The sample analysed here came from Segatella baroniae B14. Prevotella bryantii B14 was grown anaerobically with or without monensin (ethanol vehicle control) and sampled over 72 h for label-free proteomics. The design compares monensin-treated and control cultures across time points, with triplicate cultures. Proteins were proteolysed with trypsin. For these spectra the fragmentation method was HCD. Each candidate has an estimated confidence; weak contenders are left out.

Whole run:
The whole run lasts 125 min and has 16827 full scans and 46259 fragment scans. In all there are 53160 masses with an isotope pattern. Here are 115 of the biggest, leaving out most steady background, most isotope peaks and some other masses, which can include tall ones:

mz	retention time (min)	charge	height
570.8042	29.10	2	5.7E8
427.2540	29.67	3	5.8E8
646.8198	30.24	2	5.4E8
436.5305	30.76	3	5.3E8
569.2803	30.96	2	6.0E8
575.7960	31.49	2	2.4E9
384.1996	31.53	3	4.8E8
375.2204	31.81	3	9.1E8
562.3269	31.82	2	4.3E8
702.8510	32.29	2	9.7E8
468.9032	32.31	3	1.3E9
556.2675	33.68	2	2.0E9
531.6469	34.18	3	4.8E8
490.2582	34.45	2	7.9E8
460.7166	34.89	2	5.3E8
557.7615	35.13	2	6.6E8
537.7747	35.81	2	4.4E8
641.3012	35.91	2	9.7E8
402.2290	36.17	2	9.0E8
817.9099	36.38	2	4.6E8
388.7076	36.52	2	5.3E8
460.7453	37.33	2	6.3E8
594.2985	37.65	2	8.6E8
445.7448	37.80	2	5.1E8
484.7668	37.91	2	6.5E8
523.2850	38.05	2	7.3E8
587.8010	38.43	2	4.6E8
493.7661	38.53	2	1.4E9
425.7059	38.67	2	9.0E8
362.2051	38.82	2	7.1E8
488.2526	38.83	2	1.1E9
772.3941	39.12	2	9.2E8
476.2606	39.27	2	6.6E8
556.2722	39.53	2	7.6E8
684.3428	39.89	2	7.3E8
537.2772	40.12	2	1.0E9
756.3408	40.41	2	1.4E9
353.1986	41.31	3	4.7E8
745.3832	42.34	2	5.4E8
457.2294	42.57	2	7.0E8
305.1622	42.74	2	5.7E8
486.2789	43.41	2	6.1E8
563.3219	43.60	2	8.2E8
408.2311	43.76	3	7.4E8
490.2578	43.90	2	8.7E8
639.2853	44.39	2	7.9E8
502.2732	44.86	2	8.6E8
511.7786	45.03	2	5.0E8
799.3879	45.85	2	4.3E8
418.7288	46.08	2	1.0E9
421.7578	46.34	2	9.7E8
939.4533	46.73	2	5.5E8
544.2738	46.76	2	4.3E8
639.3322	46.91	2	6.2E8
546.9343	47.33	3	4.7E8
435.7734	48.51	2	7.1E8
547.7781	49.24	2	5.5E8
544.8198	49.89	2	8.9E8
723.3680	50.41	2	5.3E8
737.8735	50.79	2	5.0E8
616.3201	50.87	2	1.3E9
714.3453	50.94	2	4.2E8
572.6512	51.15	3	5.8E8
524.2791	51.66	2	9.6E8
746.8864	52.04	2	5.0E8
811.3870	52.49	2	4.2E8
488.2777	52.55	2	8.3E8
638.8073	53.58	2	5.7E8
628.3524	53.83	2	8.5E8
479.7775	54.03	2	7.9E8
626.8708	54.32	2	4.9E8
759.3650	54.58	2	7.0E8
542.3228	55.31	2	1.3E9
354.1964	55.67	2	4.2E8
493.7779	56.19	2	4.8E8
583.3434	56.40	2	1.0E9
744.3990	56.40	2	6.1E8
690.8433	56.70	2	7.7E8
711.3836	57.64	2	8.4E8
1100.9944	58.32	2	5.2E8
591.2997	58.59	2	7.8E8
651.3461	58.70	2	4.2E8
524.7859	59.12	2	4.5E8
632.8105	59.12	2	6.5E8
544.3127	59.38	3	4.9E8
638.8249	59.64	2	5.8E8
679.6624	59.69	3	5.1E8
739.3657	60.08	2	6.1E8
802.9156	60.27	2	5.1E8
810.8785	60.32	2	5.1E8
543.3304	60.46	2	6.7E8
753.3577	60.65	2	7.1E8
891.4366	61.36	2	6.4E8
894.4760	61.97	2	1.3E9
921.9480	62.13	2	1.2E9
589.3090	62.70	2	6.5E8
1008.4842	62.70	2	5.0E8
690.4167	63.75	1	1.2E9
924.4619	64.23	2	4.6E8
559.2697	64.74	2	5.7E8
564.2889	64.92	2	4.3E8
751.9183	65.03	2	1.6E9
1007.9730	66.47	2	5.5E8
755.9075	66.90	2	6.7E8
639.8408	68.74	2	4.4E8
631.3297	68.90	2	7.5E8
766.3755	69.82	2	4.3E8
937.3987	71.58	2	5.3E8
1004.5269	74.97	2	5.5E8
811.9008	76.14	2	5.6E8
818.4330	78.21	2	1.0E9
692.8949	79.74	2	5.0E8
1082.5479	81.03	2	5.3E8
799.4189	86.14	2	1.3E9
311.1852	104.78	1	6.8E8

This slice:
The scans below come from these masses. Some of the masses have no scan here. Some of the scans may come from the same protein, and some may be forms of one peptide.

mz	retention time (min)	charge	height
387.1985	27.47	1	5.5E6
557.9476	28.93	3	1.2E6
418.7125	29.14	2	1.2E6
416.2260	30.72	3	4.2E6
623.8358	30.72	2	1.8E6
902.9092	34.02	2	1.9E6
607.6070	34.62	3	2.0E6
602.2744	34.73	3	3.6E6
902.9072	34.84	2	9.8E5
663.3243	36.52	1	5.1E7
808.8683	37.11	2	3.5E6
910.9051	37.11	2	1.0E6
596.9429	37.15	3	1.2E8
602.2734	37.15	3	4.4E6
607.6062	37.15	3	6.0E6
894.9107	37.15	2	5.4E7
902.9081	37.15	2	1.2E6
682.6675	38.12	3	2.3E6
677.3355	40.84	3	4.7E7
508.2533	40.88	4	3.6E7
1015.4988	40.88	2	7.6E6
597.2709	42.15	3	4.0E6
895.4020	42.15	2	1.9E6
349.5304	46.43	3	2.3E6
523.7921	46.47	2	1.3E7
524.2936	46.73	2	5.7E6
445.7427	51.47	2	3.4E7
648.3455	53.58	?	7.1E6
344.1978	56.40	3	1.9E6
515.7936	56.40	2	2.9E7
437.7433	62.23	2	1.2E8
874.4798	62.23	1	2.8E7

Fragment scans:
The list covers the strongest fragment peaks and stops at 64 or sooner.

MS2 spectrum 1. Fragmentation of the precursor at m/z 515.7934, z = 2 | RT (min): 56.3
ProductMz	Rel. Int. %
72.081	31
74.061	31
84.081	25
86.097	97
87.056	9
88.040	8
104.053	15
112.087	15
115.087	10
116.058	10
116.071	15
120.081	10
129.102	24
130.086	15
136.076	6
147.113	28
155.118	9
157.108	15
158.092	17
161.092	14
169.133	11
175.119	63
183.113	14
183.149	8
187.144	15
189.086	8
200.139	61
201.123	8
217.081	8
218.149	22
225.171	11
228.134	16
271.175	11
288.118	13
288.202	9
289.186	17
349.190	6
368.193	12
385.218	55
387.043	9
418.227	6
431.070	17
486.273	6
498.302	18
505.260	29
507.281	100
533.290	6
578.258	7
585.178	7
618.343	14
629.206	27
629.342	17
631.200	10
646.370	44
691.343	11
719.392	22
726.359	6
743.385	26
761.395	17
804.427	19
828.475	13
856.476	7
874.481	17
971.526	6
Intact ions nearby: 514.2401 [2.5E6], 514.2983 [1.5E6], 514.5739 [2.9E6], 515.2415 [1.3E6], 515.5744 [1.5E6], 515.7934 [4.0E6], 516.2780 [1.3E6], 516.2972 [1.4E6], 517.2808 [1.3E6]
Identified fragments: 175.119: y(1), 288.202: y(2), 533.290: y(4), 646.370: y(5), 761.395: y(6), 874.481: y(7), 385.218: b(3), 498.302: b(4), 629.342: b(5), 743.385: b(6), 856.476: b(7), 157.108: y(1)-H2O, 158.092: y(1)-NH3, 271.175: y(2)-NH3, 368.193: b(3)-NH3, 726.359: b(6)-NH3, 828.475: a(7), 507.281: parent-NH3++, 200.139: int(NL-CO), 228.134: int(NL), 86.097: imm L/I, 87.056: imm N, 88.040: imm D, 104.053: imm M, 112.087: imm R-NH3
Candidate: RLDIMNLR, probability 0.99
Source protein: TonB-dependent receptor, plug (PBR_0363, D8DY14, Segatella baroniae)

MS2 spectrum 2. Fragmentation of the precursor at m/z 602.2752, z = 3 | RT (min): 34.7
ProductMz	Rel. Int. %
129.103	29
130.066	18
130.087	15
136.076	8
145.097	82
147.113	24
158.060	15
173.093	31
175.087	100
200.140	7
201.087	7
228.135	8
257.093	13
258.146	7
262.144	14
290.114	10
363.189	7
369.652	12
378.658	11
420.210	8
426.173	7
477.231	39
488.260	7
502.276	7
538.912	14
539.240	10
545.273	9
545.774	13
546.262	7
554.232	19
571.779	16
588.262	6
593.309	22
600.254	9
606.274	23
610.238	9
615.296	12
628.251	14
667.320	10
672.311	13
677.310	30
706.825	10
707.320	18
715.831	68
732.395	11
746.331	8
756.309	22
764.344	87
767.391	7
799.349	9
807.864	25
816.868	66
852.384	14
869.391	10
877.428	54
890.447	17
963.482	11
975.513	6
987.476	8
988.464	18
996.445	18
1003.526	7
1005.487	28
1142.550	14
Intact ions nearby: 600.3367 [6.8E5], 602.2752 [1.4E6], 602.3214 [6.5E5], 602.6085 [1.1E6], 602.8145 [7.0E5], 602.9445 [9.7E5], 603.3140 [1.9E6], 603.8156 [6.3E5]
Identified fragments: 147.113: y(1), 363.189: y(3), 420.210: y(4), 477.231: y(5), 606.274: y(6), 677.310: y(7), 764.344: y(8), 877.428: y(9), 1005.487: y(10), 1142.550: y(11), 571.779: y(11)++, 615.296: y(12)++, 672.311: y(13)++, 715.831: y(14)++, 816.868: y(15)++, 852.384: y(16)++, 173.093: b(2), 129.103: y(1)-H2O, 130.087: y(1)-NH3, 588.262: y(6)-H2O, 746.331: y(8)-H2O, 987.476: y(10)-H2O, 988.464: y(10)-NH3, 706.825: y(14)-H2O++, 707.320: y(14)-NH3++, 807.864: y(15)-H2O++, 145.097: a(2), 201.087: int(AE), 290.114: int(W[Oxidation]S), 426.173: int(SNSH)
Candidate: TAW[Oxidation]SNSHQISAEGGTDK, probability 0.90
Source protein: TonB-dependent receptor, plug (PBR_0363, D8DY14, Segatella baroniae)

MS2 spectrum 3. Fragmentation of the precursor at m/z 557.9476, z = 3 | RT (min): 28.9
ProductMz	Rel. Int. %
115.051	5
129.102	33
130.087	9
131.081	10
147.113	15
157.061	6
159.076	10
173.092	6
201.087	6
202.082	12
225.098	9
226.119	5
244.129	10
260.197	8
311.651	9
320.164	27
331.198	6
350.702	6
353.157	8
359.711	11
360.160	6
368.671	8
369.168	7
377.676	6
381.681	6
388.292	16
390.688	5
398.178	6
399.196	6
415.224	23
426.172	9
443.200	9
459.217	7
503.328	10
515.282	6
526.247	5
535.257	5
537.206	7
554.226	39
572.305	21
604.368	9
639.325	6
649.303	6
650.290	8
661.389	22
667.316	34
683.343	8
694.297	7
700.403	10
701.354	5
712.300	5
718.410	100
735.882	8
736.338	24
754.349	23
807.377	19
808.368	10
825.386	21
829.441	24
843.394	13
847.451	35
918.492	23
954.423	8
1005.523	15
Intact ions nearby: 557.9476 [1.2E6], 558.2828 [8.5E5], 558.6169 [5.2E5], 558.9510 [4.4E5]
Identified fragments: 147.113: y(1), 260.197: y(2), 388.292: y(3), 604.368: y(5), 661.389: y(6), 331.198: y(6)++, 718.410: y(7), 359.711: y(7)++, 847.451: y(8), 918.492: y(9), 1005.523: y(10), 735.882: y(14)++, 202.082: b(2), 426.172: b(4), 667.316: b(6), 754.349: b(7), 377.676: b(7)++, 825.386: b(8), 954.423: b(9), 129.102: y(1)-H2O, 130.087: y(1)-NH3, 700.403: y(7)-H2O, 350.702: y(7)-H2O++, 829.441: y(8)-H2O, 415.224: y(8)-H2O++, 537.206: b(5)-NH3, 649.303: b(6)-H2O, 650.290: b(6)-NH3, 736.338: b(7)-H2O, 368.671: b(7)-H2O++, 369.168: b(7)-NH3++, 807.377: b(8)-H2O, 398.178: a(4), 639.325: a(6), 115.051: int(GG), 131.081: int(SA-CO), 159.076: int(SA), 173.092: int(AE-CO), 201.087: int(AE), 225.098: int(SH), 244.129: int(DK), 353.157: int(SHQ)
Candidate: SNSHQISAEGGTDKIK, probability 0.99
Source protein: TonB-dependent receptor, plug (PBR_0363, D8DY14, Segatella baroniae)

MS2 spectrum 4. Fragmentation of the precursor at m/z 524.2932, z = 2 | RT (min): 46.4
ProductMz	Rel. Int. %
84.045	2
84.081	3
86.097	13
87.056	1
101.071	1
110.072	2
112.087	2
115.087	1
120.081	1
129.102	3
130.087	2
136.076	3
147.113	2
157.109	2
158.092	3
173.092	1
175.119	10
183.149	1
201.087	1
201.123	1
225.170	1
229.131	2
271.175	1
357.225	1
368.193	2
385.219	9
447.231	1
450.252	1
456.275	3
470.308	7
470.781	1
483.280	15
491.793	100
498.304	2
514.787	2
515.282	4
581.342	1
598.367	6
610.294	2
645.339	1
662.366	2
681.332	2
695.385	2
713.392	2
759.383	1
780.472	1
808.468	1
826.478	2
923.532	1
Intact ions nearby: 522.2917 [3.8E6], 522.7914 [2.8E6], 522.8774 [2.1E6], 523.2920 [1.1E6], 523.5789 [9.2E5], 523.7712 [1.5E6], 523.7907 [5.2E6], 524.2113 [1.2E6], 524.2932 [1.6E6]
Identified fragments: 175.119: y(1), 662.366: y(5), 385.219: b(3), 498.304: b(4), 645.339: b(5), 759.383: b(6), 157.109: y(1)-H2O, 158.092: y(1)-NH3, 271.175: y(2)-NH3, 598.367: y(5)-CH4SO, 713.392: y(6)-CH4SO, 826.478: y(7)-CH4SO, 368.193: b(3)-NH3, 581.342: b(5)-CH4SO, 695.385: b(6)-CH4SO, 808.468: b(7)-CH4SO, 357.225: a(3), 470.308: a(4), 491.793: parent-CH4SO++, 514.787: parent-H2O++, 515.282: parent-NH3++, 86.097: imm L/I, 87.056: imm N, 112.087: imm R-NH3
Candidate: RLDIM[Oxidation]NLR via the M+1 peak, probability 0.99
Source protein: TonB-dependent receptor, plug (PBR_0363, D8DY14, Segatella baroniae)

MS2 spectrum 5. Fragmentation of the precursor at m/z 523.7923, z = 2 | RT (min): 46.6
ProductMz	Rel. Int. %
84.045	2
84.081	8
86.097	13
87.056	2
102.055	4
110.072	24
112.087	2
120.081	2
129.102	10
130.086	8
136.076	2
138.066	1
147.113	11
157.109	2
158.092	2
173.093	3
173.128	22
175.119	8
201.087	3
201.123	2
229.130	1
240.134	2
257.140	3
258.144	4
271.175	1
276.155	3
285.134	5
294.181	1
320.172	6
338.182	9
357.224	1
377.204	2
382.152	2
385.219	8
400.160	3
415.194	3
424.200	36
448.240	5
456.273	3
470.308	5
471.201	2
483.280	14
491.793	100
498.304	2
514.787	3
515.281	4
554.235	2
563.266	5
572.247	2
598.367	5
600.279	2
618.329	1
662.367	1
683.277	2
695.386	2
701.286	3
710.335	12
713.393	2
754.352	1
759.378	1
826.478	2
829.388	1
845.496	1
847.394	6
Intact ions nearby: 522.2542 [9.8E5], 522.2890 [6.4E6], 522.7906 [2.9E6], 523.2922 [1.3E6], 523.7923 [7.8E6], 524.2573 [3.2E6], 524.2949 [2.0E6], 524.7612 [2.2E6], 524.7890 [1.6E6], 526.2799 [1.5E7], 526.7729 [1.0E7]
Against scan 1, the neutral mass is about 16.00 Da heavier. Recurring here: that scan's b(3), b(4) and y(1). Moved by the same mass: scan 1's b(6) to 759.378, y(5) to 662.367.
Identified fragments: 175.119: y(1), 662.367: y(5), 385.219: b(3), 498.304: b(4), 759.378: b(6), 157.109: y(1)-H2O, 158.092: y(1)-NH3, 271.175: y(2)-NH3, 598.367: y(5)-CH4SO, 713.393: y(6)-CH4SO, 826.478: y(7)-CH4SO, 695.386: b(6)-CH4SO, 357.224: a(3), 470.308: a(4), 491.793: parent-CH4SO++, 514.787: parent-H2O++, 515.281: parent-NH3++, 86.097: imm L/I, 87.056: imm N, 112.087: imm R-NH3
Candidate: RLDIM[Oxidation]NLR, probability 0.90
Source protein: TonB-dependent receptor, plug (PBR_0363, D8DY14, Segatella baroniae)

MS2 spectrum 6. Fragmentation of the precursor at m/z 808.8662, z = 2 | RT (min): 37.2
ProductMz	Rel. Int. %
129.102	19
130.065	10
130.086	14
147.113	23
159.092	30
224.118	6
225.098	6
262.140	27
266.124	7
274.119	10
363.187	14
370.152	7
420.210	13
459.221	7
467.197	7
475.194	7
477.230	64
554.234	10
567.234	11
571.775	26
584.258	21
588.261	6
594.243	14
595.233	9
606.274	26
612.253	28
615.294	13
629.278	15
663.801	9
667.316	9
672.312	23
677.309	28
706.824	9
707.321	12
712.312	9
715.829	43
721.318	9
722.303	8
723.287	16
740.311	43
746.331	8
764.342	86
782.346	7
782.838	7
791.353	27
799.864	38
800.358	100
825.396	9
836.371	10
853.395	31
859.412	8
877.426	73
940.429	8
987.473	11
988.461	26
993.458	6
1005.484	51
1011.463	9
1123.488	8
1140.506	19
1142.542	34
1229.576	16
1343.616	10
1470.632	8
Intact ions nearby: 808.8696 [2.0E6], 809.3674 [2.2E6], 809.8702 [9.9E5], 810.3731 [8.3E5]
Relative to scan 2, this peptide measures about 188.09 Da lighter. Shared peaks include that scan's y(8), y(9), y(10), y(11), y(11)++, y(12)++, y(13)++ and y(14)++.
Identified fragments: 147.113: y(1), 262.140: y(2), 363.187: y(3), 420.210: y(4), 477.230: y(5), 606.274: y(6), 677.309: y(7), 764.342: y(8), 877.426: y(9), 1005.484: y(10), 1142.542: y(11), 571.775: y(11)++, 1229.576: y(12), 615.294: y(12)++, 1343.616: y(13), 672.312: y(13)++, 715.829: y(14)++, 274.119: b(2), 475.194: b(4), 612.253: b(5), 740.311: b(6), 853.395: b(7), 940.429: b(8), 1011.463: b(9), 1140.506: b(10), 1470.632: b(14), 129.102: y(1)-H2O, 130.086: y(1)-NH3, 459.221: y(5)-H2O, 588.261: y(6)-H2O, 746.331: y(8)-H2O, 859.412: y(9)-H2O, 987.473: y(10)-H2O, 988.461: y(10)-NH3, 663.801: y(13)-NH3++, 706.824: y(14)-H2O++, 707.321: y(14)-NH3++, 370.152: b(3)-H2O, 594.243: b(5)-H2O, 722.303: b(6)-H2O, 723.287: b(6)-NH3, 836.371: b(7)-NH3, 993.458: b(9)-H2O, 1123.488: b(10)-NH3, 584.258: a(5), 712.312: a(6), 825.396: a(7), 799.864: parent-H2O++, 800.358: parent-NH3++, 225.098: int(SH), 266.124: int(HQ), 467.197: int(NSHQ), 159.092: imm W
Candidate: WSNSHQISAEGGTDK, probability 0.99
Source protein: TonB-dependent receptor, plug (PBR_0363, D8DY14, Segatella baroniae)

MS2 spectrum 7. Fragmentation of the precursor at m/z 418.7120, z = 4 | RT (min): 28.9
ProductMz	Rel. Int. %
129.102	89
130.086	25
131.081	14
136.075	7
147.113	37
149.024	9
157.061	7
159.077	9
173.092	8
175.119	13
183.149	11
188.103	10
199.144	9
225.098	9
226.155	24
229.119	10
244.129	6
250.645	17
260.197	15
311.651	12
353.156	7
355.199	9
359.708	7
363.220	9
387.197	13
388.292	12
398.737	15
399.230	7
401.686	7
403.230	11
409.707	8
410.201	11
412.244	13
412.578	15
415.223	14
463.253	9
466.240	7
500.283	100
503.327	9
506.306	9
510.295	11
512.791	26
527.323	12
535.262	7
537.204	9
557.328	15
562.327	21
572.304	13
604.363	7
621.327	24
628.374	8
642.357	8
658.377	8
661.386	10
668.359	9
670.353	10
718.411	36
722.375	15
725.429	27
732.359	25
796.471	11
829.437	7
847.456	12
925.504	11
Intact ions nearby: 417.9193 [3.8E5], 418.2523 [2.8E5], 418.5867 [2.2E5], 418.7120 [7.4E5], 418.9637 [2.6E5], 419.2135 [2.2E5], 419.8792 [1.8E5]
The same neutral mass as scan 3, in a different charge state and at about the same time. Recurring here: scan 3's y(1), y(2), y(3), y(5), y(6), y(7), y(7)++ and y(8).
Identified fragments: 147.113: y(1), 260.197: y(2), 388.292: y(3), 604.363: y(5), 661.386: y(6), 718.411: y(7), 359.708: y(7)++, 847.456: y(8), 129.102: y(1)-H2O, 130.086: y(1)-NH3, 829.437: y(8)-H2O, 415.223: y(8)-H2O++, 537.204: b(5)-NH3, 353.156: int(SHQ), 466.240: int(SHQI)
Candidate: SNSHQISAEGGTDKIK, probability 0.99
Source protein: TonB-dependent receptor, plug (PBR_0363, D8DY14, Segatella baroniae)

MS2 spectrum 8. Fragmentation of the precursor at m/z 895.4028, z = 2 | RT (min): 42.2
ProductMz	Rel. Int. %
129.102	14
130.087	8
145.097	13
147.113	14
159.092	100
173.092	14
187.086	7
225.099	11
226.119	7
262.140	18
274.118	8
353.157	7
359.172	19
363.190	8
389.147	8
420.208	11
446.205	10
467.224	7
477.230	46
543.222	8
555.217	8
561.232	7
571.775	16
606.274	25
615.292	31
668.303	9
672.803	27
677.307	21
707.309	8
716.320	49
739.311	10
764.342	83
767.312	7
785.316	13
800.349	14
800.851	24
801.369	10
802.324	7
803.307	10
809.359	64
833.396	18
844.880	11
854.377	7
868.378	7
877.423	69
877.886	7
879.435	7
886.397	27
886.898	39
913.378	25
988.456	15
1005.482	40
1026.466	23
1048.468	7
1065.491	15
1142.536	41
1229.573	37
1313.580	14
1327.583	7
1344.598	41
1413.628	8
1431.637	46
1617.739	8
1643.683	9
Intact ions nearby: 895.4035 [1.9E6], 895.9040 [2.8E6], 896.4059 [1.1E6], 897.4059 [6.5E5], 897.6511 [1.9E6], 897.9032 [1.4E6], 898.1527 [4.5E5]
Relative to scan 2, this peptide measures about 15.01 Da lighter. The peaks in common include that scan's y(6), y(7), y(8), y(9), y(10), y(11), y(11)++ and y(12)++. Moved by the same mass, divided by the ion's charge: scan 2's y(15)++ to 809.359, y(16)++ to 844.880.
Identified fragments: 147.113: y(1), 262.140: y(2), 363.190: y(3), 420.208: y(4), 477.230: y(5), 606.274: y(6), 677.307: y(7), 764.342: y(8), 877.423: y(9), 1005.482: y(10), 1142.536: y(11), 571.775: y(11)++, 1229.573: y(12), 615.292: y(12)++, 1344.598: y(13), 672.803: y(13)++, 1431.637: y(14), 716.320: y(14)++, 809.359: y(15)++, 844.880: y(16)++, 173.092: b(2), 359.172: b(3), 446.205: b(4), 561.232: b(5), 785.316: b(7), 913.378: b(8), 1026.466: b(9), 1313.580: b(12), 1643.683: b(16), 129.102: y(1)-H2O, 130.087: y(1)-NH3, 988.456: y(10)-NH3, 1327.583: y(13)-NH3, 1413.628: y(14)-H2O, 707.309: y(14)-H2O++, 800.349: y(15)-H2O++, 800.851: y(15)-NH3++, 543.222: b(5)-H2O, 767.312: b(7)-H2O, 145.097: a(2), 886.397: parent-H2O++, 886.898: parent-NH3++, 225.099: int(SH), 274.118: int(WS), 353.157: int(SHQ), 389.147: int(WSN[Deamidated]), 159.092: imm W
Candidate: TAWSN[Deamidated]SHQISAEGGTDK, probability 0.99
Source protein: TonB-dependent receptor, plug (PBR_0363, D8DY14, Segatella baroniae)

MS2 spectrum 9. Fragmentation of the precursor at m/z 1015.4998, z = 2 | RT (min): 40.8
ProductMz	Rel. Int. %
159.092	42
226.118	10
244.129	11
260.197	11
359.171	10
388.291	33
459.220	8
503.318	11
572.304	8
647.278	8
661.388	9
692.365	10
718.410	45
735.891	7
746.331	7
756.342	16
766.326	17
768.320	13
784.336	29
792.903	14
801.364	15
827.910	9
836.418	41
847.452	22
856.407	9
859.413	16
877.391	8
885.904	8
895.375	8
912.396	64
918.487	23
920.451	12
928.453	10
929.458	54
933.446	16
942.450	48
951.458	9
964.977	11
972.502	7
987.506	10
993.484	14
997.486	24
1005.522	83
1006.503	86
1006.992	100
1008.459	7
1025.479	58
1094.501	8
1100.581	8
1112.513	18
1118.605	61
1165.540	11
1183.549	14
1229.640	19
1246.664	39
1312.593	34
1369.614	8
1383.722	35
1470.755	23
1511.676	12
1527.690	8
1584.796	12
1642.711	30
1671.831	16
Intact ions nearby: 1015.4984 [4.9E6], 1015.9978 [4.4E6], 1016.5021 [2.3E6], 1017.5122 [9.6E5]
Relative to scan 3, this peptide measures about 358.16 Da heavier. Recurring here: that scan's y(2), y(3), y(6), y(7), y(8), y(9) and y(10). Moved by the same mass: that scan's b(4) to 784.336 (b(7) here), b(6) to 1025.479 (b(9) here), b(7) to 1112.513 (b(10) here), b(8) to 1183.549 (b(11) here), b(9) to 1312.593 (b(12) here).
Identified fragments: 260.197: y(2), 388.291: y(3), 503.318: y(4), 661.388: y(6), 718.410: y(7), 847.452: y(8), 918.487: y(9), 1005.522: y(10), 1118.605: y(11), 1246.664: y(12), 1383.722: y(13), 692.365: y(13)++, 1470.755: y(14), 1584.796: y(15), 792.903: y(15)++, 1671.831: y(16), 836.418: y(16)++, 929.458: y(17)++, 964.977: y(18)++, 359.171: b(3), 647.278: b(6), 784.336: b(7), 912.396: b(8), 1025.479: b(9), 1112.513: b(10), 1183.549: b(11), 1312.593: b(12), 1369.614: b(13), 1527.690: b(15), 1642.711: b(16), 885.904: b(17)++, 942.450: b(18)++, 987.506: y(10)-H2O, 1229.640: y(12)-NH3, 827.910: y(16)-NH3++, 920.451: y(17)-H2O++, 766.326: b(7)-H2O, 895.375: b(8)-NH3, 1008.459: b(9)-NH3, 1094.501: b(10)-H2O, 1165.540: b(11)-H2O, 877.391: b(17)-NH3++, 933.446: b(18)-H2O++, 756.342: a(7), 997.486: a(9), 1006.503: parent-H2O++, 1006.992: parent-NH3++, 244.129: int(DK), 159.092: imm W
Candidate: TAWSNSHQISAEGGTDKIK, probability 0.99
Source protein: TonB-dependent receptor, plug (PBR_0363, D8DY14, Segatella baroniae)

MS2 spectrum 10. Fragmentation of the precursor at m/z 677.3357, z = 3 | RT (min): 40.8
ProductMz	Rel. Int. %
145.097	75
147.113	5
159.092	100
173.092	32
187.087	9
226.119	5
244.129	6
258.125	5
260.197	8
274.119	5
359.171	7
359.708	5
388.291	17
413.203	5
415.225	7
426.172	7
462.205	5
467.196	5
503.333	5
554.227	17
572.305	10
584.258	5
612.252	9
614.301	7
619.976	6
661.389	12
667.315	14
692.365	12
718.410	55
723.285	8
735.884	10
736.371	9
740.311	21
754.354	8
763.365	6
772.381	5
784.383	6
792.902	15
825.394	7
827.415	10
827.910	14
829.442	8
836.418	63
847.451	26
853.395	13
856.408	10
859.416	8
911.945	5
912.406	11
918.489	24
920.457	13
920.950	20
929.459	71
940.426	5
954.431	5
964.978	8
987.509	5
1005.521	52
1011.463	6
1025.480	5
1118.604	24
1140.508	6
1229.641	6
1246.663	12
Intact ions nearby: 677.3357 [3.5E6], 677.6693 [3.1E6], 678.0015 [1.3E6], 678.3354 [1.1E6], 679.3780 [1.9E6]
Same neutral mass as scan 9, in a different charge state and at about the same time. Recurring here: that scan's y(10), y(11), y(12), y(13)++, y(15)++, y(16)++, y(17)++ and y(18)++.
Identified fragments: 147.113: y(1), 260.197: y(2), 388.291: y(3), 661.389: y(6), 718.410: y(7), 359.708: y(7)++, 847.451: y(8), 918.489: y(9), 1005.521: y(10), 1118.604: y(11), 1246.663: y(12), 692.365: y(13)++, 735.884: y(14)++, 792.902: y(15)++, 836.418: y(16)++, 929.459: y(17)++, 619.976: y(17)+++, 964.978: y(18)++, 173.092: b(2), 359.171: b(3), 1025.480: b(9), 829.442: y(8)-H2O, 415.225: y(8)-H2O++, 987.509: y(10)-H2O, 1229.641: y(12)-NH3, 784.383: y(15)-NH3++, 827.415: y(16)-H2O++, 827.910: y(16)-NH3++, 920.457: y(17)-H2O++, 920.950: y(17)-NH3++, 145.097: a(2), 244.129: int(DK), 258.125: int(AW), 274.119: int(WS), 426.172: int(SNSH), 159.092: imm W
Candidate: TAWSNSHQISAEGGTDKIK, probability 0.99
Source protein: TonB-dependent receptor, plug (PBR_0363, D8DY14, Segatella baroniae)

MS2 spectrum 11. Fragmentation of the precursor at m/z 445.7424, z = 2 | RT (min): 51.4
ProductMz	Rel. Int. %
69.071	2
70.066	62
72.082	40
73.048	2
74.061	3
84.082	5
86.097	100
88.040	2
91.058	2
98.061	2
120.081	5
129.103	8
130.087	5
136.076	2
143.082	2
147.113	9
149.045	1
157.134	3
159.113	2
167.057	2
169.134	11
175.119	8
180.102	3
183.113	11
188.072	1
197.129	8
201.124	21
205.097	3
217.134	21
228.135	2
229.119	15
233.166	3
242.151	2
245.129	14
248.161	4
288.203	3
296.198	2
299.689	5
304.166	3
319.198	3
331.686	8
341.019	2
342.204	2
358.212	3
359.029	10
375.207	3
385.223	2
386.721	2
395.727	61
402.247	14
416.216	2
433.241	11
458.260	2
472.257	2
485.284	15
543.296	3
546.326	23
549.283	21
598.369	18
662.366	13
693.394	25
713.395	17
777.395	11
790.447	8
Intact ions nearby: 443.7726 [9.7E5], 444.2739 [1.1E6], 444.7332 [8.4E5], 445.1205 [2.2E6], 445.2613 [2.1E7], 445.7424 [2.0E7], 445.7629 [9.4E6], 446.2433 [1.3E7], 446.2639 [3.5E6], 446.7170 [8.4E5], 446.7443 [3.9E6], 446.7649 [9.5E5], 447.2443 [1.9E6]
Compared with scan 5, the neutral mass is about 156.10 Da lighter. The peaks in common include that scan's y(1) and y(5). Shifted by that mass: that scan's b(3) to 229.119 (b(2) here), b(4) to 342.204 (b(3) here).
Identified fragments: 175.119: y(1), 288.203: y(2), 402.247: y(3), 549.283: y(4), 662.366: y(5), 331.686: y(5)++, 777.395: y(6), 229.119: b(2), 342.204: b(3), 385.223: y(3)-NH3, 485.284: y(4)-CH4SO, 598.369: y(5)-CH4SO, 299.689: y(5)-CH4SO++, 713.395: y(6)-CH4SO, 201.124: a(2), 86.097: imm L/I, 88.040: imm D
Candidate: LDIM[Oxidation]NLR, probability 0.99
Source protein: TonB-dependent receptor, plug (PBR_0363, D8DY14, Segatella baroniae)
Likely also present: VPFINATK/2 at m/z 445.26, with 147.113: y(1), 197.129: b(2), 248.161: y(2), 319.198: y(3), 433.241: y(4), 546.326: y(5), 693.394: y(6), 790.447: y(7)

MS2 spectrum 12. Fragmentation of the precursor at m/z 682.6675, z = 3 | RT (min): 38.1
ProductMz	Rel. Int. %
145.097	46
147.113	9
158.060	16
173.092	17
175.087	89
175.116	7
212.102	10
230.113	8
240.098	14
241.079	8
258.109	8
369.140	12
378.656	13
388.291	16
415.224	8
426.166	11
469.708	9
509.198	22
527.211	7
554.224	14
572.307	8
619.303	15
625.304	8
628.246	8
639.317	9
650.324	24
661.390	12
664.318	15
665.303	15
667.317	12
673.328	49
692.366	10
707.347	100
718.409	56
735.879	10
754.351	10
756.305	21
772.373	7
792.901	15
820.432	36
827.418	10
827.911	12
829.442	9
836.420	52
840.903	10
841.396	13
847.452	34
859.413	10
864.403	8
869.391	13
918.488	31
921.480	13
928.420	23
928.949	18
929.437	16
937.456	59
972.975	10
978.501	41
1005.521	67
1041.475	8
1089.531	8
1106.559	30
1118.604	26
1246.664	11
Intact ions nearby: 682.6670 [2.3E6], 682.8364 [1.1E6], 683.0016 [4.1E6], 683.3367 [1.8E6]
Relative to scan 10, the neutral mass is about 16.00 Da heavier. Recurring here: that scan's y(9), y(10), y(11), y(12), y(13)++, y(14)++, y(15)++ and y(16)++. Shifted by that mass, divided by the ion's charge: that scan's b(9) to 1041.475, y(17)++ to 937.456, y(17)+++ to 625.304, y(18)++ to 972.975.
Identified fragments: 147.113: y(1), 388.291: y(3), 661.390: y(6), 718.409: y(7), 847.452: y(8), 918.488: y(9), 1005.521: y(10), 1118.604: y(11), 1246.664: y(12), 692.366: y(13)++, 735.879: y(14)++, 792.901: y(15)++, 836.420: y(16)++, 937.456: y(17)++, 625.304: y(17)+++, 972.975: y(18)++, 173.092: b(2), 1041.475: b(9), 829.442: y(8)-H2O, 415.224: y(8)-H2O++, 827.418: y(16)-H2O++, 827.911: y(16)-NH3++, 928.949: y(17)-NH3++, 145.097: a(2), 240.098: int(AEG-H2O), 258.109: int(AEG)
Candidate: TAW[Oxidation]SNSHQISAEGGTDKIK, probability 0.90
Source protein: TonB-dependent receptor, plug (PBR_0363, D8DY14, Segatella baroniae)

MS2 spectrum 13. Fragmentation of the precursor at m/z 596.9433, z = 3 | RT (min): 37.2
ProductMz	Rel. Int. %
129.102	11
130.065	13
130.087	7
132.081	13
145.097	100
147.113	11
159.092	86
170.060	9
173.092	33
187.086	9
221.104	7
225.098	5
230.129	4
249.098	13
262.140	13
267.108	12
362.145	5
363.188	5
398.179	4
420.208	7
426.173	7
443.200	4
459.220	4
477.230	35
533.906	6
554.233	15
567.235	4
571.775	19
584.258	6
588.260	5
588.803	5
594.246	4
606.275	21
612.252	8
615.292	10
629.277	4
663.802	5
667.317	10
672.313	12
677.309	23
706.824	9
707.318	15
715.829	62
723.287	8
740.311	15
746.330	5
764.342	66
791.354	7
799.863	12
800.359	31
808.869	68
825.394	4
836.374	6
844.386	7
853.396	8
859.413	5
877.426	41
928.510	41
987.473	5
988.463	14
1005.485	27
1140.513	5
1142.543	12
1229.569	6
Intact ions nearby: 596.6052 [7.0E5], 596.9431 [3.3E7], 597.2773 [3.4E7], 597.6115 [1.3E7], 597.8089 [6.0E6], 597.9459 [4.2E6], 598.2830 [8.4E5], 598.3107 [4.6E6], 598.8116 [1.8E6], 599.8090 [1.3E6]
Against scan 8, this peptide measures about 0.98 Da lighter. Shared peaks include scan 8's y(7), y(8), y(9), y(10), y(11), y(11)++, y(12) and y(12)++. Shifted by that mass, divided by the ion's charge: scan 8's y(13)++ to 672.313, y(14)++ to 715.829, y(15)++ to 808.869, y(16)++ to 844.386.
Identified fragments: 147.113: y(1), 262.140: y(2), 363.188: y(3), 420.208: y(4), 477.230: y(5), 606.275: y(6), 677.309: y(7), 764.342: y(8), 877.426: y(9), 1005.485: y(10), 1142.543: y(11), 571.775: y(11)++, 1229.569: y(12), 615.292: y(12)++, 672.313: y(13)++, 715.829: y(14)++, 808.869: y(15)++, 844.386: y(16)++, 173.092: b(2), 129.102: y(1)-H2O, 130.087: y(1)-NH3, 459.220: y(5)-H2O, 588.260: y(6)-H2O, 746.330: y(8)-H2O, 859.413: y(9)-H2O, 987.473: y(10)-H2O, 988.463: y(10)-NH3, 663.802: y(13)-NH3++, 706.824: y(14)-H2O++, 707.318: y(14)-NH3++, 799.863: y(15)-H2O++, 800.359: y(15)-NH3++, 145.097: a(2), 225.098: int(SH), 426.173: int(SNSH), 159.092: imm W
Candidate: TAWSNSHQISAEGGTDK, probability 0.99
Source protein: TonB-dependent receptor, plug (PBR_0363, D8DY14, Segatella baroniae)

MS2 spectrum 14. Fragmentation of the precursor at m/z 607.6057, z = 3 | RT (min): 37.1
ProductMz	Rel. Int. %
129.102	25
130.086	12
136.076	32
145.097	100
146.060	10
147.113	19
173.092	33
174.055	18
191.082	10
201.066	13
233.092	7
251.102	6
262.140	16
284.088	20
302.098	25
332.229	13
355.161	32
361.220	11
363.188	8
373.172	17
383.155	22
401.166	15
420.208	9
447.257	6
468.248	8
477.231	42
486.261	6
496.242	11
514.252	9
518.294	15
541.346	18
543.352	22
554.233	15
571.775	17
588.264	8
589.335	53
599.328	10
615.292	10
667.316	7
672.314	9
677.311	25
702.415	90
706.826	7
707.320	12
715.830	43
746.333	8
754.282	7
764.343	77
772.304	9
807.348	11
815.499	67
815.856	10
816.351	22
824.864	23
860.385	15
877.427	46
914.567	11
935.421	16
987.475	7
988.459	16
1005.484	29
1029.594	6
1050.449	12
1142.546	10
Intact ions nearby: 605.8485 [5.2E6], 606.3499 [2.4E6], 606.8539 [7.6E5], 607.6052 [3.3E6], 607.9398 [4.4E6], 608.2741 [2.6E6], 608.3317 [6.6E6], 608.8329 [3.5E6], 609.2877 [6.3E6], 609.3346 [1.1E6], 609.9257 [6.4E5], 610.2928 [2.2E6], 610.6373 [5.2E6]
Relative to scan 13, this peptide measures about 31.99 Da heavier. Shared peaks include that scan's y(8), y(9), y(10), y(11), y(11)++, y(12)++, y(13)++ and y(14)++. Moved by the same mass, divided by the ion's charge: scan 13's y(15)++ to 824.864, y(16)++ to 860.385.
Identified fragments: 147.113: y(1), 262.140: y(2), 363.188: y(3), 420.208: y(4), 477.231: y(5), 677.311: y(7), 764.343: y(8), 877.427: y(9), 1005.484: y(10), 1142.546: y(11), 571.775: y(11)++, 615.292: y(12)++, 672.314: y(13)++, 715.830: y(14)++, 824.864: y(15)++, 860.385: y(16)++, 173.092: b(2), 129.102: y(1)-H2O, 130.086: y(1)-NH3, 588.264: y(6)-H2O, 746.333: y(8)-H2O, 987.475: y(10)-H2O, 988.459: y(10)-NH3, 706.826: y(14)-H2O++, 707.320: y(14)-NH3++, 815.856: y(15)-H2O++, 816.351: y(15)-NH3++, 145.097: a(2)
Candidate: TAW[Dioxidation]SNSHQISAEGGTDK, probability 0.90
Source protein: TonB-dependent receptor, plug (PBR_0363, D8DY14, Segatella baroniae)

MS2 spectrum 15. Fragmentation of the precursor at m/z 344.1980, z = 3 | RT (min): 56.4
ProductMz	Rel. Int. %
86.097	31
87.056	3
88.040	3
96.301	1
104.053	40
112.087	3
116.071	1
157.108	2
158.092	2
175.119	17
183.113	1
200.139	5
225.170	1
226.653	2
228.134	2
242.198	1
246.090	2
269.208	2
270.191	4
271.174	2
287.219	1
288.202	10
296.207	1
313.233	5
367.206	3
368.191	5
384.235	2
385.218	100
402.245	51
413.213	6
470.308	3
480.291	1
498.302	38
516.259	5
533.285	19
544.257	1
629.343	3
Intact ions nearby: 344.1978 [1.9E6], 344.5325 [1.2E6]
The same neutral mass as scan 1, at another charge and at about the same time. Recurring here: that scan's b(3), b(4), b(5), y(1), y(2) and y(4).
Identified fragments: 175.119: y(1), 288.202: y(2), 402.245: y(3), 533.285: y(4), 270.191: b(2), 385.218: b(3), 498.302: b(4), 629.343: b(5), 157.108: y(1)-H2O, 158.092: y(1)-NH3, 271.174: y(2)-NH3, 384.235: y(3)-H2O, 516.259: y(4)-NH3, 367.206: b(3)-H2O, 368.191: b(3)-NH3, 480.291: b(4)-H2O, 242.198: a(2), 470.308: a(4), 200.139: int(NL-CO), 228.134: int(NL), 246.090: int(MN), 86.097: imm L/I, 87.056: imm N, 88.040: imm D, 104.053: imm M, 112.087: imm R-NH3
Candidate: RLDIMNLR, probability 0.99
Source protein: TonB-dependent receptor, plug (PBR_0363, D8DY14, Segatella baroniae)

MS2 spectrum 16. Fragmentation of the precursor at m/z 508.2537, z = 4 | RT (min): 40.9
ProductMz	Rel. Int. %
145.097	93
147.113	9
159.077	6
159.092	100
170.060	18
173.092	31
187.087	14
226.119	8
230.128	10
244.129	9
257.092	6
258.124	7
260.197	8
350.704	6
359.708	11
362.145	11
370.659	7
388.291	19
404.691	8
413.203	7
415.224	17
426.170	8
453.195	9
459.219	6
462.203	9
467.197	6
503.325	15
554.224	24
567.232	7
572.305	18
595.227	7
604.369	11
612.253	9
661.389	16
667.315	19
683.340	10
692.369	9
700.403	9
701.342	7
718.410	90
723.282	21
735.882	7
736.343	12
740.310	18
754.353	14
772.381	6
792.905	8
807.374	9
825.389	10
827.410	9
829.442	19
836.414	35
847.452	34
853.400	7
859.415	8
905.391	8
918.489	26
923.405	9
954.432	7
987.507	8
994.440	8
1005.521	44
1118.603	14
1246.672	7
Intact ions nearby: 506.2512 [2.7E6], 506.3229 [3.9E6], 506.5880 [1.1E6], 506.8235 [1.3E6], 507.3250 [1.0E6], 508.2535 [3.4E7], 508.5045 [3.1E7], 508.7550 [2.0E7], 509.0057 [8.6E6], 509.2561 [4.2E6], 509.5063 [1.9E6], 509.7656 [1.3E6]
The same neutral mass as scan 10, at another charge and at about the same time. The peaks in common include that scan's y(9), y(10), y(11), y(12), y(13)++, y(14)++, y(15)++ and y(16)++.
Identified fragments: 147.113: y(1), 260.197: y(2), 388.291: y(3), 503.325: y(4), 604.369: y(5), 661.389: y(6), 718.410: y(7), 359.708: y(7)++, 847.452: y(8), 918.489: y(9), 1005.521: y(10), 1118.603: y(11), 1246.672: y(12), 692.369: y(13)++, 735.882: y(14)++, 792.905: y(15)++, 836.414: y(16)++, 173.092: b(2), 700.403: y(7)-H2O, 350.704: y(7)-H2O++, 829.442: y(8)-H2O, 415.224: y(8)-H2O++, 987.507: y(10)-H2O, 827.410: y(16)-H2O++, 145.097: a(2), 159.077: int(SA), 230.128: int(AW-CO), 244.129: int(DK), 258.124: int(AW), 426.170: int(SNSH), 467.197: int(NSHQ), 159.092: imm W
Candidate: TAWSNSHQISAEGGTDKIK, probability 0.99
Source protein: TonB-dependent receptor, plug (PBR_0363, D8DY14, Segatella baroniae)

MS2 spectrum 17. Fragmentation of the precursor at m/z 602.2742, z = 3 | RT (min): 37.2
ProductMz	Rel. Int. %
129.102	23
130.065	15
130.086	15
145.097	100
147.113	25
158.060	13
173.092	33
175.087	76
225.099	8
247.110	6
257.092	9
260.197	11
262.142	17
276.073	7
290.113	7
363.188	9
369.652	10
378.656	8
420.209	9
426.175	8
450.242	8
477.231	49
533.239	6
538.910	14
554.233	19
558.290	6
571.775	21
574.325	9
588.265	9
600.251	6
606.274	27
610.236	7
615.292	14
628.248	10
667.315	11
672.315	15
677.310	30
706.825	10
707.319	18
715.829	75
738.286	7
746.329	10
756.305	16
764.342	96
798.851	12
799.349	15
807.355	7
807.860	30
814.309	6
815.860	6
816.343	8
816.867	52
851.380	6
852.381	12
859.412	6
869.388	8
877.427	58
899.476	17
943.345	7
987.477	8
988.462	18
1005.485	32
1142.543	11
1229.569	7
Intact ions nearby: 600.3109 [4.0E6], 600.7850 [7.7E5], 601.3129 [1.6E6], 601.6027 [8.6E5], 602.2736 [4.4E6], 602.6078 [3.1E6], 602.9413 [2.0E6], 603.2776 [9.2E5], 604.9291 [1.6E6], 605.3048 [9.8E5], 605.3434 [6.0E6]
Same precursor as scan 2, but 2 min later. Recurring here: scan 2's y(10), y(11), y(11)++, y(12)++, y(13)++, y(14)++, y(15)++ and y(16)++.
Identified fragments: 147.113: y(1), 262.142: y(2), 363.188: y(3), 420.209: y(4), 477.231: y(5), 606.274: y(6), 677.310: y(7), 764.342: y(8), 877.427: y(9), 1005.485: y(10), 1142.543: y(11), 571.775: y(11)++, 1229.569: y(12), 615.292: y(12)++, 672.315: y(13)++, 715.829: y(14)++, 816.867: y(15)++, 852.381: y(16)++, 173.092: b(2), 129.102: y(1)-H2O, 130.086: y(1)-NH3, 588.265: y(6)-H2O, 746.329: y(8)-H2O, 859.412: y(9)-H2O, 987.477: y(10)-H2O, 988.462: y(10)-NH3, 706.825: y(14)-H2O++, 707.319: y(14)-NH3++, 807.860: y(15)-H2O++, 145.097: a(2), 225.099: int(SH), 290.113: int(W[Oxidation]S), 426.175: int(SNSH)
Candidate: TAW[Oxidation]SNSHQISAEGGTDK, probability 0.90
Source protein: TonB-dependent receptor, plug (PBR_0363, D8DY14, Segatella baroniae)

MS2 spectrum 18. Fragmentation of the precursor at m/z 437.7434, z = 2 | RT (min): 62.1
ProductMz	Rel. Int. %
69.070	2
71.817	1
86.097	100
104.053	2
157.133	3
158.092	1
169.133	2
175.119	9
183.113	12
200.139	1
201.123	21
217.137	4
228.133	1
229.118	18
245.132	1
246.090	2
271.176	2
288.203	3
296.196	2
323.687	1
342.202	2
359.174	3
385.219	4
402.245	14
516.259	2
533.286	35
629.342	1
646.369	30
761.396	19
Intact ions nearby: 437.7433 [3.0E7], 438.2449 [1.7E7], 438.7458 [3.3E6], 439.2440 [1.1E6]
Relative to scan 11, the neutral mass is about 16.00 Da lighter. Shared peaks include that scan's b(2), b(3), y(1), y(2) and y(3). Shifted by that mass, divided by the ion's charge: scan 11's y(4) to 533.286, y(5) to 646.369, y(5)++ to 323.687, y(6) to 761.396.
Identified fragments: 175.119: y(1), 288.203: y(2), 402.245: y(3), 533.286: y(4), 646.369: y(5), 323.687: y(5)++, 761.396: y(6), 229.118: b(2), 342.202: b(3), 158.092: y(1)-NH3, 271.176: y(2)-NH3, 385.219: y(3)-NH3, 516.259: y(4)-NH3, 629.342: y(5)-NH3, 201.123: a(2), 200.139: int(NL-CO), 217.137: int(IM-CO), 228.133: int(NL), 245.132: int(IM), 246.090: int(MN), 359.174: int(IMN), 86.097: imm L/I, 104.053: imm M
Candidate: LDIMNLR, probability 0.99
Source protein: TonB-dependent receptor, plug (PBR_0363, D8DY14, Segatella baroniae)

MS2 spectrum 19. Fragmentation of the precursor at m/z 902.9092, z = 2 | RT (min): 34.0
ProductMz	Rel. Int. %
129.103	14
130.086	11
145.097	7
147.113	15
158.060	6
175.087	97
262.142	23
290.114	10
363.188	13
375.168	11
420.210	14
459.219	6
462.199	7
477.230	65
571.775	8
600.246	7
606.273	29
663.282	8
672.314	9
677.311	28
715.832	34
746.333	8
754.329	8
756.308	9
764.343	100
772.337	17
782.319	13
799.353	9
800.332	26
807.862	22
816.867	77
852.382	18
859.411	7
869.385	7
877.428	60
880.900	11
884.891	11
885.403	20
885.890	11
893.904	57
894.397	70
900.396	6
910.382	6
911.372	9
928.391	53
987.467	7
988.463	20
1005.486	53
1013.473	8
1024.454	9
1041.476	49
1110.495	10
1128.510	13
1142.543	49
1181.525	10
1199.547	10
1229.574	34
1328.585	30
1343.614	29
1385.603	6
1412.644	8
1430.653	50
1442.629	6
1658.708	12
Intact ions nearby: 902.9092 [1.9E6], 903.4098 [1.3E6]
The same neutral mass as scan 2, in a different charge state. The peaks in common include that scan's y(9), y(10), y(11), y(11)++, y(13)++, y(14)++, y(15)++ and y(16)++.
Identified fragments: 147.113: y(1), 262.142: y(2), 363.188: y(3), 420.210: y(4), 477.230: y(5), 606.273: y(6), 677.311: y(7), 764.343: y(8), 877.428: y(9), 1005.486: y(10), 1142.543: y(11), 571.775: y(11)++, 1229.574: y(12), 1343.614: y(13), 672.314: y(13)++, 1430.653: y(14), 715.832: y(14)++, 816.867: y(15)++, 852.382: y(16)++, 375.168: b(3), 462.199: b(4), 800.332: b(7), 928.391: b(8), 1041.476: b(9), 1128.510: b(10), 1199.547: b(11), 1328.585: b(12), 1385.603: b(13), 1442.629: b(14), 772.337: b(15)++, 1658.708: b(16), 129.103: y(1)-H2O, 130.086: y(1)-NH3, 459.219: y(5)-H2O, 746.333: y(8)-H2O, 859.411: y(9)-H2O, 987.467: y(10)-H2O, 988.463: y(10)-NH3, 1412.644: y(14)-H2O, 807.862: y(15)-H2O++, 782.319: b(7)-H2O, 910.382: b(8)-H2O, 911.372: b(8)-NH3, 1024.454: b(9)-NH3, 1110.495: b(10)-H2O, 1181.525: b(11)-H2O, 145.097: a(2), 900.396: a(8), 893.904: parent-H2O++, 894.397: parent-NH3++, 290.114: int(W[Oxidation]S)
Candidate: TAW[Oxidation]SNSHQISAEGGTDK, probability 0.90
Source protein: TonB-dependent receptor, plug (PBR_0363, D8DY14, Segatella baroniae)

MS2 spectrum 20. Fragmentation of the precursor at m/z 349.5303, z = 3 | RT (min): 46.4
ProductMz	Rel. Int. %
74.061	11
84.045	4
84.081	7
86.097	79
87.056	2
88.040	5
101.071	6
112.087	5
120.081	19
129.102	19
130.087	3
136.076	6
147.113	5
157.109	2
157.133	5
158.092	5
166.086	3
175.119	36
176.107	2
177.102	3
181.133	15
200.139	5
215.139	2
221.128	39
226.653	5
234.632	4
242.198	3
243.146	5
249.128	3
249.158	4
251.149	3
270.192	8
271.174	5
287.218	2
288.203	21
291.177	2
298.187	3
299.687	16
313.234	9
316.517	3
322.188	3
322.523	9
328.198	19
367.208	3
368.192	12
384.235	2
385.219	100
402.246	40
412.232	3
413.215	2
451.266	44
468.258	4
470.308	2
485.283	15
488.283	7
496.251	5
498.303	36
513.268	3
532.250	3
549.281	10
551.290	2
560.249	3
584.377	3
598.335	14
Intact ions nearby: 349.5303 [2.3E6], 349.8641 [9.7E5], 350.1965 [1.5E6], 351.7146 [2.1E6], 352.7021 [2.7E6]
Same neutral mass as scan 5, at another charge and at about the same time. Recurring here: scan 5's b(3), b(4) and y(1).
Identified fragments: 175.119: y(1), 288.203: y(2), 402.246: y(3), 549.281: y(4), 270.192: b(2), 385.219: b(3), 498.303: b(4), 157.109: y(1)-H2O, 158.092: y(1)-NH3, 271.174: y(2)-NH3, 384.235: y(3)-H2O, 485.283: y(4)-CH4SO, 532.250: y(4)-NH3, 367.208: b(3)-H2O, 368.192: b(3)-NH3, 242.198: a(2), 470.308: a(4), 328.198: parent-CH4SO+++, 86.097: imm L/I, 87.056: imm N, 88.040: imm D, 112.087: imm R-NH3
Candidate: RLDIM[Oxidation]NLR, probability 0.99
Source protein: TonB-dependent receptor, plug (PBR_0363, D8DY14, Segatella baroniae)

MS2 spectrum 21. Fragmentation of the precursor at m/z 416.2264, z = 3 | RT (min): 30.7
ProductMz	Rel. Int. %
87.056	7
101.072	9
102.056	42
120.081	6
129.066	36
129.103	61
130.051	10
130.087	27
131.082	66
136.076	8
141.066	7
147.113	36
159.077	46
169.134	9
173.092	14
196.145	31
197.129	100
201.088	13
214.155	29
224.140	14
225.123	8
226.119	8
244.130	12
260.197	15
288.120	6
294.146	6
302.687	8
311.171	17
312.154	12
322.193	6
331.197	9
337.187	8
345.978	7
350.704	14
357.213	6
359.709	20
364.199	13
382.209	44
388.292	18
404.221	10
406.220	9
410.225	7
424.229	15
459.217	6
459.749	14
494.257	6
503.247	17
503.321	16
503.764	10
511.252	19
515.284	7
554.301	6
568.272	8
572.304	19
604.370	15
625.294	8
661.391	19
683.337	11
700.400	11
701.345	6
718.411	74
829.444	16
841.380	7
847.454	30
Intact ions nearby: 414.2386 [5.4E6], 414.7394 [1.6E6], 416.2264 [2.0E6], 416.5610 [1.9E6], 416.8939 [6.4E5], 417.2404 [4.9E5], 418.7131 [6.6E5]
Compared with scan 7, the neutral mass is about 425.16 Da lighter. The peaks in common include scan 7's y(1), y(2), y(3), y(5), y(6), y(7), y(7)++ and y(8).
Identified fragments: 147.113: y(1), 260.197: y(2), 388.292: y(3), 503.321: y(4), 604.370: y(5), 302.687: y(5)++, 661.391: y(6), 331.197: y(6)++, 718.411: y(7), 359.709: y(7)++, 847.454: y(8), 424.229: y(8)++, 459.749: y(9)++, 129.103: y(1)-H2O, 130.087: y(1)-NH3, 322.193: y(6)-H2O++, 700.400: y(7)-H2O, 350.704: y(7)-H2O++, 829.444: y(8)-H2O, 494.257: y(10)-H2O++, 224.140: b(2)-H2O, 225.123: b(2)-NH3, 311.171: b(3)-H2O, 312.154: b(3)-NH3, 382.209: b(4)-H2O, 511.252: b(5)-H2O, 568.272: b(6)-H2O, 625.294: b(7)-H2O, 101.072: a(1), 214.155: a(2), 410.225: parent-H2O+++, 131.082: int(SA-CO), 141.066: int(SA-H2O), 159.077: int(SA), 173.092: int(AE-CO), 201.088: int(AE), 244.130: int(DK), 288.120: int(SAE), 357.213: int(DKI), 102.056: imm E
Candidate: QISAEGGTDKIK, probability 0.99
Source protein: TonB-dependent receptor, plug (PBR_0363, D8DY14, Segatella baroniae)

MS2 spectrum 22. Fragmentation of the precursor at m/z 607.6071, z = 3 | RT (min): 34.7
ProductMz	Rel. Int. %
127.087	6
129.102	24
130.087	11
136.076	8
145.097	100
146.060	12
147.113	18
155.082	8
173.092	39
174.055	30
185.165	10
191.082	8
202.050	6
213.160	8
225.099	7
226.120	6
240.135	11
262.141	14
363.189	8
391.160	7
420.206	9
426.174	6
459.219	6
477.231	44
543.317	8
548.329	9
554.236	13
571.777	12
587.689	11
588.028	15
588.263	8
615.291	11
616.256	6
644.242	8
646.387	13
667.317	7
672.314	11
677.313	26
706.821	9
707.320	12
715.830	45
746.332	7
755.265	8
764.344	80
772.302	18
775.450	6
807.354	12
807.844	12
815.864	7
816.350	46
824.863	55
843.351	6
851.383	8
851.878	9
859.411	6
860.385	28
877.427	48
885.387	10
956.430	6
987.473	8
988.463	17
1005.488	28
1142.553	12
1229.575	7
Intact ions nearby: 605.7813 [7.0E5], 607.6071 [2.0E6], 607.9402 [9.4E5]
The same precursor as scan 14, but 2 min earlier. Recurring here: scan 14's y(10), y(11), y(11)++, y(12)++, y(13)++, y(14)++, y(15)++ and y(16)++.
Identified fragments: 147.113: y(1), 262.141: y(2), 363.189: y(3), 420.206: y(4), 477.231: y(5), 677.313: y(7), 764.344: y(8), 877.427: y(9), 1005.488: y(10), 1142.553: y(11), 571.777: y(11)++, 1229.575: y(12), 615.291: y(12)++, 672.314: y(13)++, 715.830: y(14)++, 824.863: y(15)++, 860.385: y(16)++, 173.092: b(2), 391.160: b(3), 129.102: y(1)-H2O, 130.087: y(1)-NH3, 459.219: y(5)-H2O, 588.263: y(6)-H2O, 746.332: y(8)-H2O, 859.411: y(9)-H2O, 987.473: y(10)-H2O, 988.463: y(10)-NH3, 706.821: y(14)-H2O++, 707.320: y(14)-NH3++, 815.864: y(15)-H2O++, 816.350: y(15)-NH3++, 851.383: y(16)-H2O++, 851.878: y(16)-NH3++, 155.082: b(2)-H2O, 145.097: a(2), 225.099: int(SH), 426.174: int(SNSH)
Candidate: TAW[Dioxidation]SNSHQISAEGGTDK, probability 0.90
Source protein: TonB-dependent receptor, plug (PBR_0363, D8DY14, Segatella baroniae)

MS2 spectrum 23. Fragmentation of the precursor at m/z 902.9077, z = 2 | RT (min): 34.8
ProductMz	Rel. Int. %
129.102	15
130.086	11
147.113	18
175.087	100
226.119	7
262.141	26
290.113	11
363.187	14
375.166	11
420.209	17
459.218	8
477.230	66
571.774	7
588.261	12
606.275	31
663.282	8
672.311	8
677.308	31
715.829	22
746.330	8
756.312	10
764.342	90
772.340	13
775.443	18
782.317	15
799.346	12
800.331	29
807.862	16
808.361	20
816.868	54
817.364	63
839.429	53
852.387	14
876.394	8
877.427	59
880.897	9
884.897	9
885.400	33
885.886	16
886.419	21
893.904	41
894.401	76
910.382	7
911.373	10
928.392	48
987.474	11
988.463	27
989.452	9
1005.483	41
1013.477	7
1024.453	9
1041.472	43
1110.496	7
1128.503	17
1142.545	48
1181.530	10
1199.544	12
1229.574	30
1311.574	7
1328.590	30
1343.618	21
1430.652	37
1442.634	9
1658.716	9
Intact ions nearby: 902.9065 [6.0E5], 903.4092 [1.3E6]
The same neutral mass as scan 17, at another charge, but 2 min earlier. Recurring here: scan 17's y(10), y(11), y(11)++, y(12), y(13)++, y(14)++, y(15)++ and y(16)++.
Identified fragments: 147.113: y(1), 262.141: y(2), 363.187: y(3), 420.209: y(4), 477.230: y(5), 606.275: y(6), 677.308: y(7), 764.342: y(8), 877.427: y(9), 1005.483: y(10), 1142.545: y(11), 571.774: y(11)++, 1229.574: y(12), 1343.618: y(13), 672.311: y(13)++, 1430.652: y(14), 715.829: y(14)++, 816.868: y(15)++, 852.387: y(16)++, 375.166: b(3), 800.331: b(7), 928.392: b(8), 1041.472: b(9), 1128.503: b(10), 1199.544: b(11), 1328.590: b(12), 1442.634: b(14), 772.340: b(15)++, 1658.716: b(16), 129.102: y(1)-H2O, 130.086: y(1)-NH3, 459.218: y(5)-H2O, 588.261: y(6)-H2O, 746.330: y(8)-H2O, 987.474: y(10)-H2O, 988.463: y(10)-NH3, 807.862: y(15)-H2O++, 808.361: y(15)-NH3++, 782.317: b(7)-H2O, 910.382: b(8)-H2O, 911.373: b(8)-NH3, 1024.453: b(9)-NH3, 1110.496: b(10)-H2O, 1181.530: b(11)-H2O, 1311.574: b(12)-NH3, 1013.477: a(9), 893.904: parent-H2O++, 894.401: parent-NH3++, 290.113: int(W[Oxidation]S), 817.364: y(15)++ isotope
Candidate: TAW[Oxidation]SNSHQISAEGGTDK, probability 0.90
Source protein: TonB-dependent receptor, plug (PBR_0363, D8DY14, Segatella baroniae)

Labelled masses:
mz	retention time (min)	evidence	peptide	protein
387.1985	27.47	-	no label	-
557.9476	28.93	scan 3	SNSHQISAEGGTDKIK	TonB-dependent receptor, plug (D8DY14)
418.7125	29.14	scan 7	SNSHQISAEGGTDKIK	TonB-dependent receptor, plug (D8DY14)
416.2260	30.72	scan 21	QISAEGGTDKIK	TonB-dependent receptor, plug (D8DY14)
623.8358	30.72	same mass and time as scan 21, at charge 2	QISAEGGTDKIK	TonB-dependent receptor, plug (D8DY14)
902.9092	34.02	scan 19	TAW[Oxidation]SNSHQISAEGGTDK	TonB-dependent receptor, plug (D8DY14)
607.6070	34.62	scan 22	TAW[Dioxidation]SNSHQISAEGGTDK	TonB-dependent receptor, plug (D8DY14)
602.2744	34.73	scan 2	TAW[Oxidation]SNSHQISAEGGTDK	TonB-dependent receptor, plug (D8DY14)
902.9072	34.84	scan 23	TAW[Oxidation]SNSHQISAEGGTDK	TonB-dependent receptor, plug (D8DY14)
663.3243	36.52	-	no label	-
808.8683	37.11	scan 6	WSNSHQISAEGGTDK	TonB-dependent receptor, plug (D8DY14)
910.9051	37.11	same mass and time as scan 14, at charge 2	TAW[Dioxidation]SNSHQISAEGGTDK	TonB-dependent receptor, plug (D8DY14)
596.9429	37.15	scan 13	TAWSNSHQISAEGGTDK	TonB-dependent receptor, plug (D8DY14)
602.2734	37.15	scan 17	TAW[Oxidation]SNSHQISAEGGTDK	TonB-dependent receptor, plug (D8DY14)
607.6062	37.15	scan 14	TAW[Dioxidation]SNSHQISAEGGTDK	TonB-dependent receptor, plug (D8DY14)
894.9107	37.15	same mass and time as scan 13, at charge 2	TAWSNSHQISAEGGTDK	TonB-dependent receptor, plug (D8DY14)
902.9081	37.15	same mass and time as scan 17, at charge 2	TAW[Oxidation]SNSHQISAEGGTDK	TonB-dependent receptor, plug (D8DY14)
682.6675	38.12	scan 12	TAW[Oxidation]SNSHQISAEGGTDKIK	TonB-dependent receptor, plug (D8DY14)
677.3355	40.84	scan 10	TAWSNSHQISAEGGTDKIK	TonB-dependent receptor, plug (D8DY14)
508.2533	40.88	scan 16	TAWSNSHQISAEGGTDKIK	TonB-dependent receptor, plug (D8DY14)
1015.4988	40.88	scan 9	TAWSNSHQISAEGGTDKIK	TonB-dependent receptor, plug (D8DY14)
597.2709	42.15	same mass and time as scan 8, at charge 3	TAWSN[Deamidated]SHQISAEGGTDK	TonB-dependent receptor, plug (D8DY14)
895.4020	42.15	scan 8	TAWSN[Deamidated]SHQISAEGGTDK	TonB-dependent receptor, plug (D8DY14)
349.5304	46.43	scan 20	RLDIM[Oxidation]NLR	TonB-dependent receptor, plug (D8DY14)
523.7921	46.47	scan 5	RLDIM[Oxidation]NLR	TonB-dependent receptor, plug (D8DY14)
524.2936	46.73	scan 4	RLDIM[Oxidation]NLR via the M+1 peak	TonB-dependent receptor, plug (D8DY14)
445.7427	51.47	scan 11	LDIM[Oxidation]NLR	TonB-dependent receptor, plug (D8DY14)
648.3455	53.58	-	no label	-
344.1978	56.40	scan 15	RLDIMNLR	TonB-dependent receptor, plug (D8DY14)
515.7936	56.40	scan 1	RLDIMNLR	TonB-dependent receptor, plug (D8DY14)
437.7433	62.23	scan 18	LDIMNLR	TonB-dependent receptor, plug (D8DY14)
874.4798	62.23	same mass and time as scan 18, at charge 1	LDIMNLR	TonB-dependent receptor, plug (D8DY14)

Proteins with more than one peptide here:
- Scans 1, 2, 3, 4, 5, 6, 7, 8, 9, 10, 11, 12, 13, 14, 15, 16, 17, 18, 19, 20, 21, 22 and 23: 7 peptides of TonB-dependent receptor, plug (PBR_0363, D8DY14, Segatella baroniae). These scans cover residues 280-287 and 328-346 of its 1084 residues.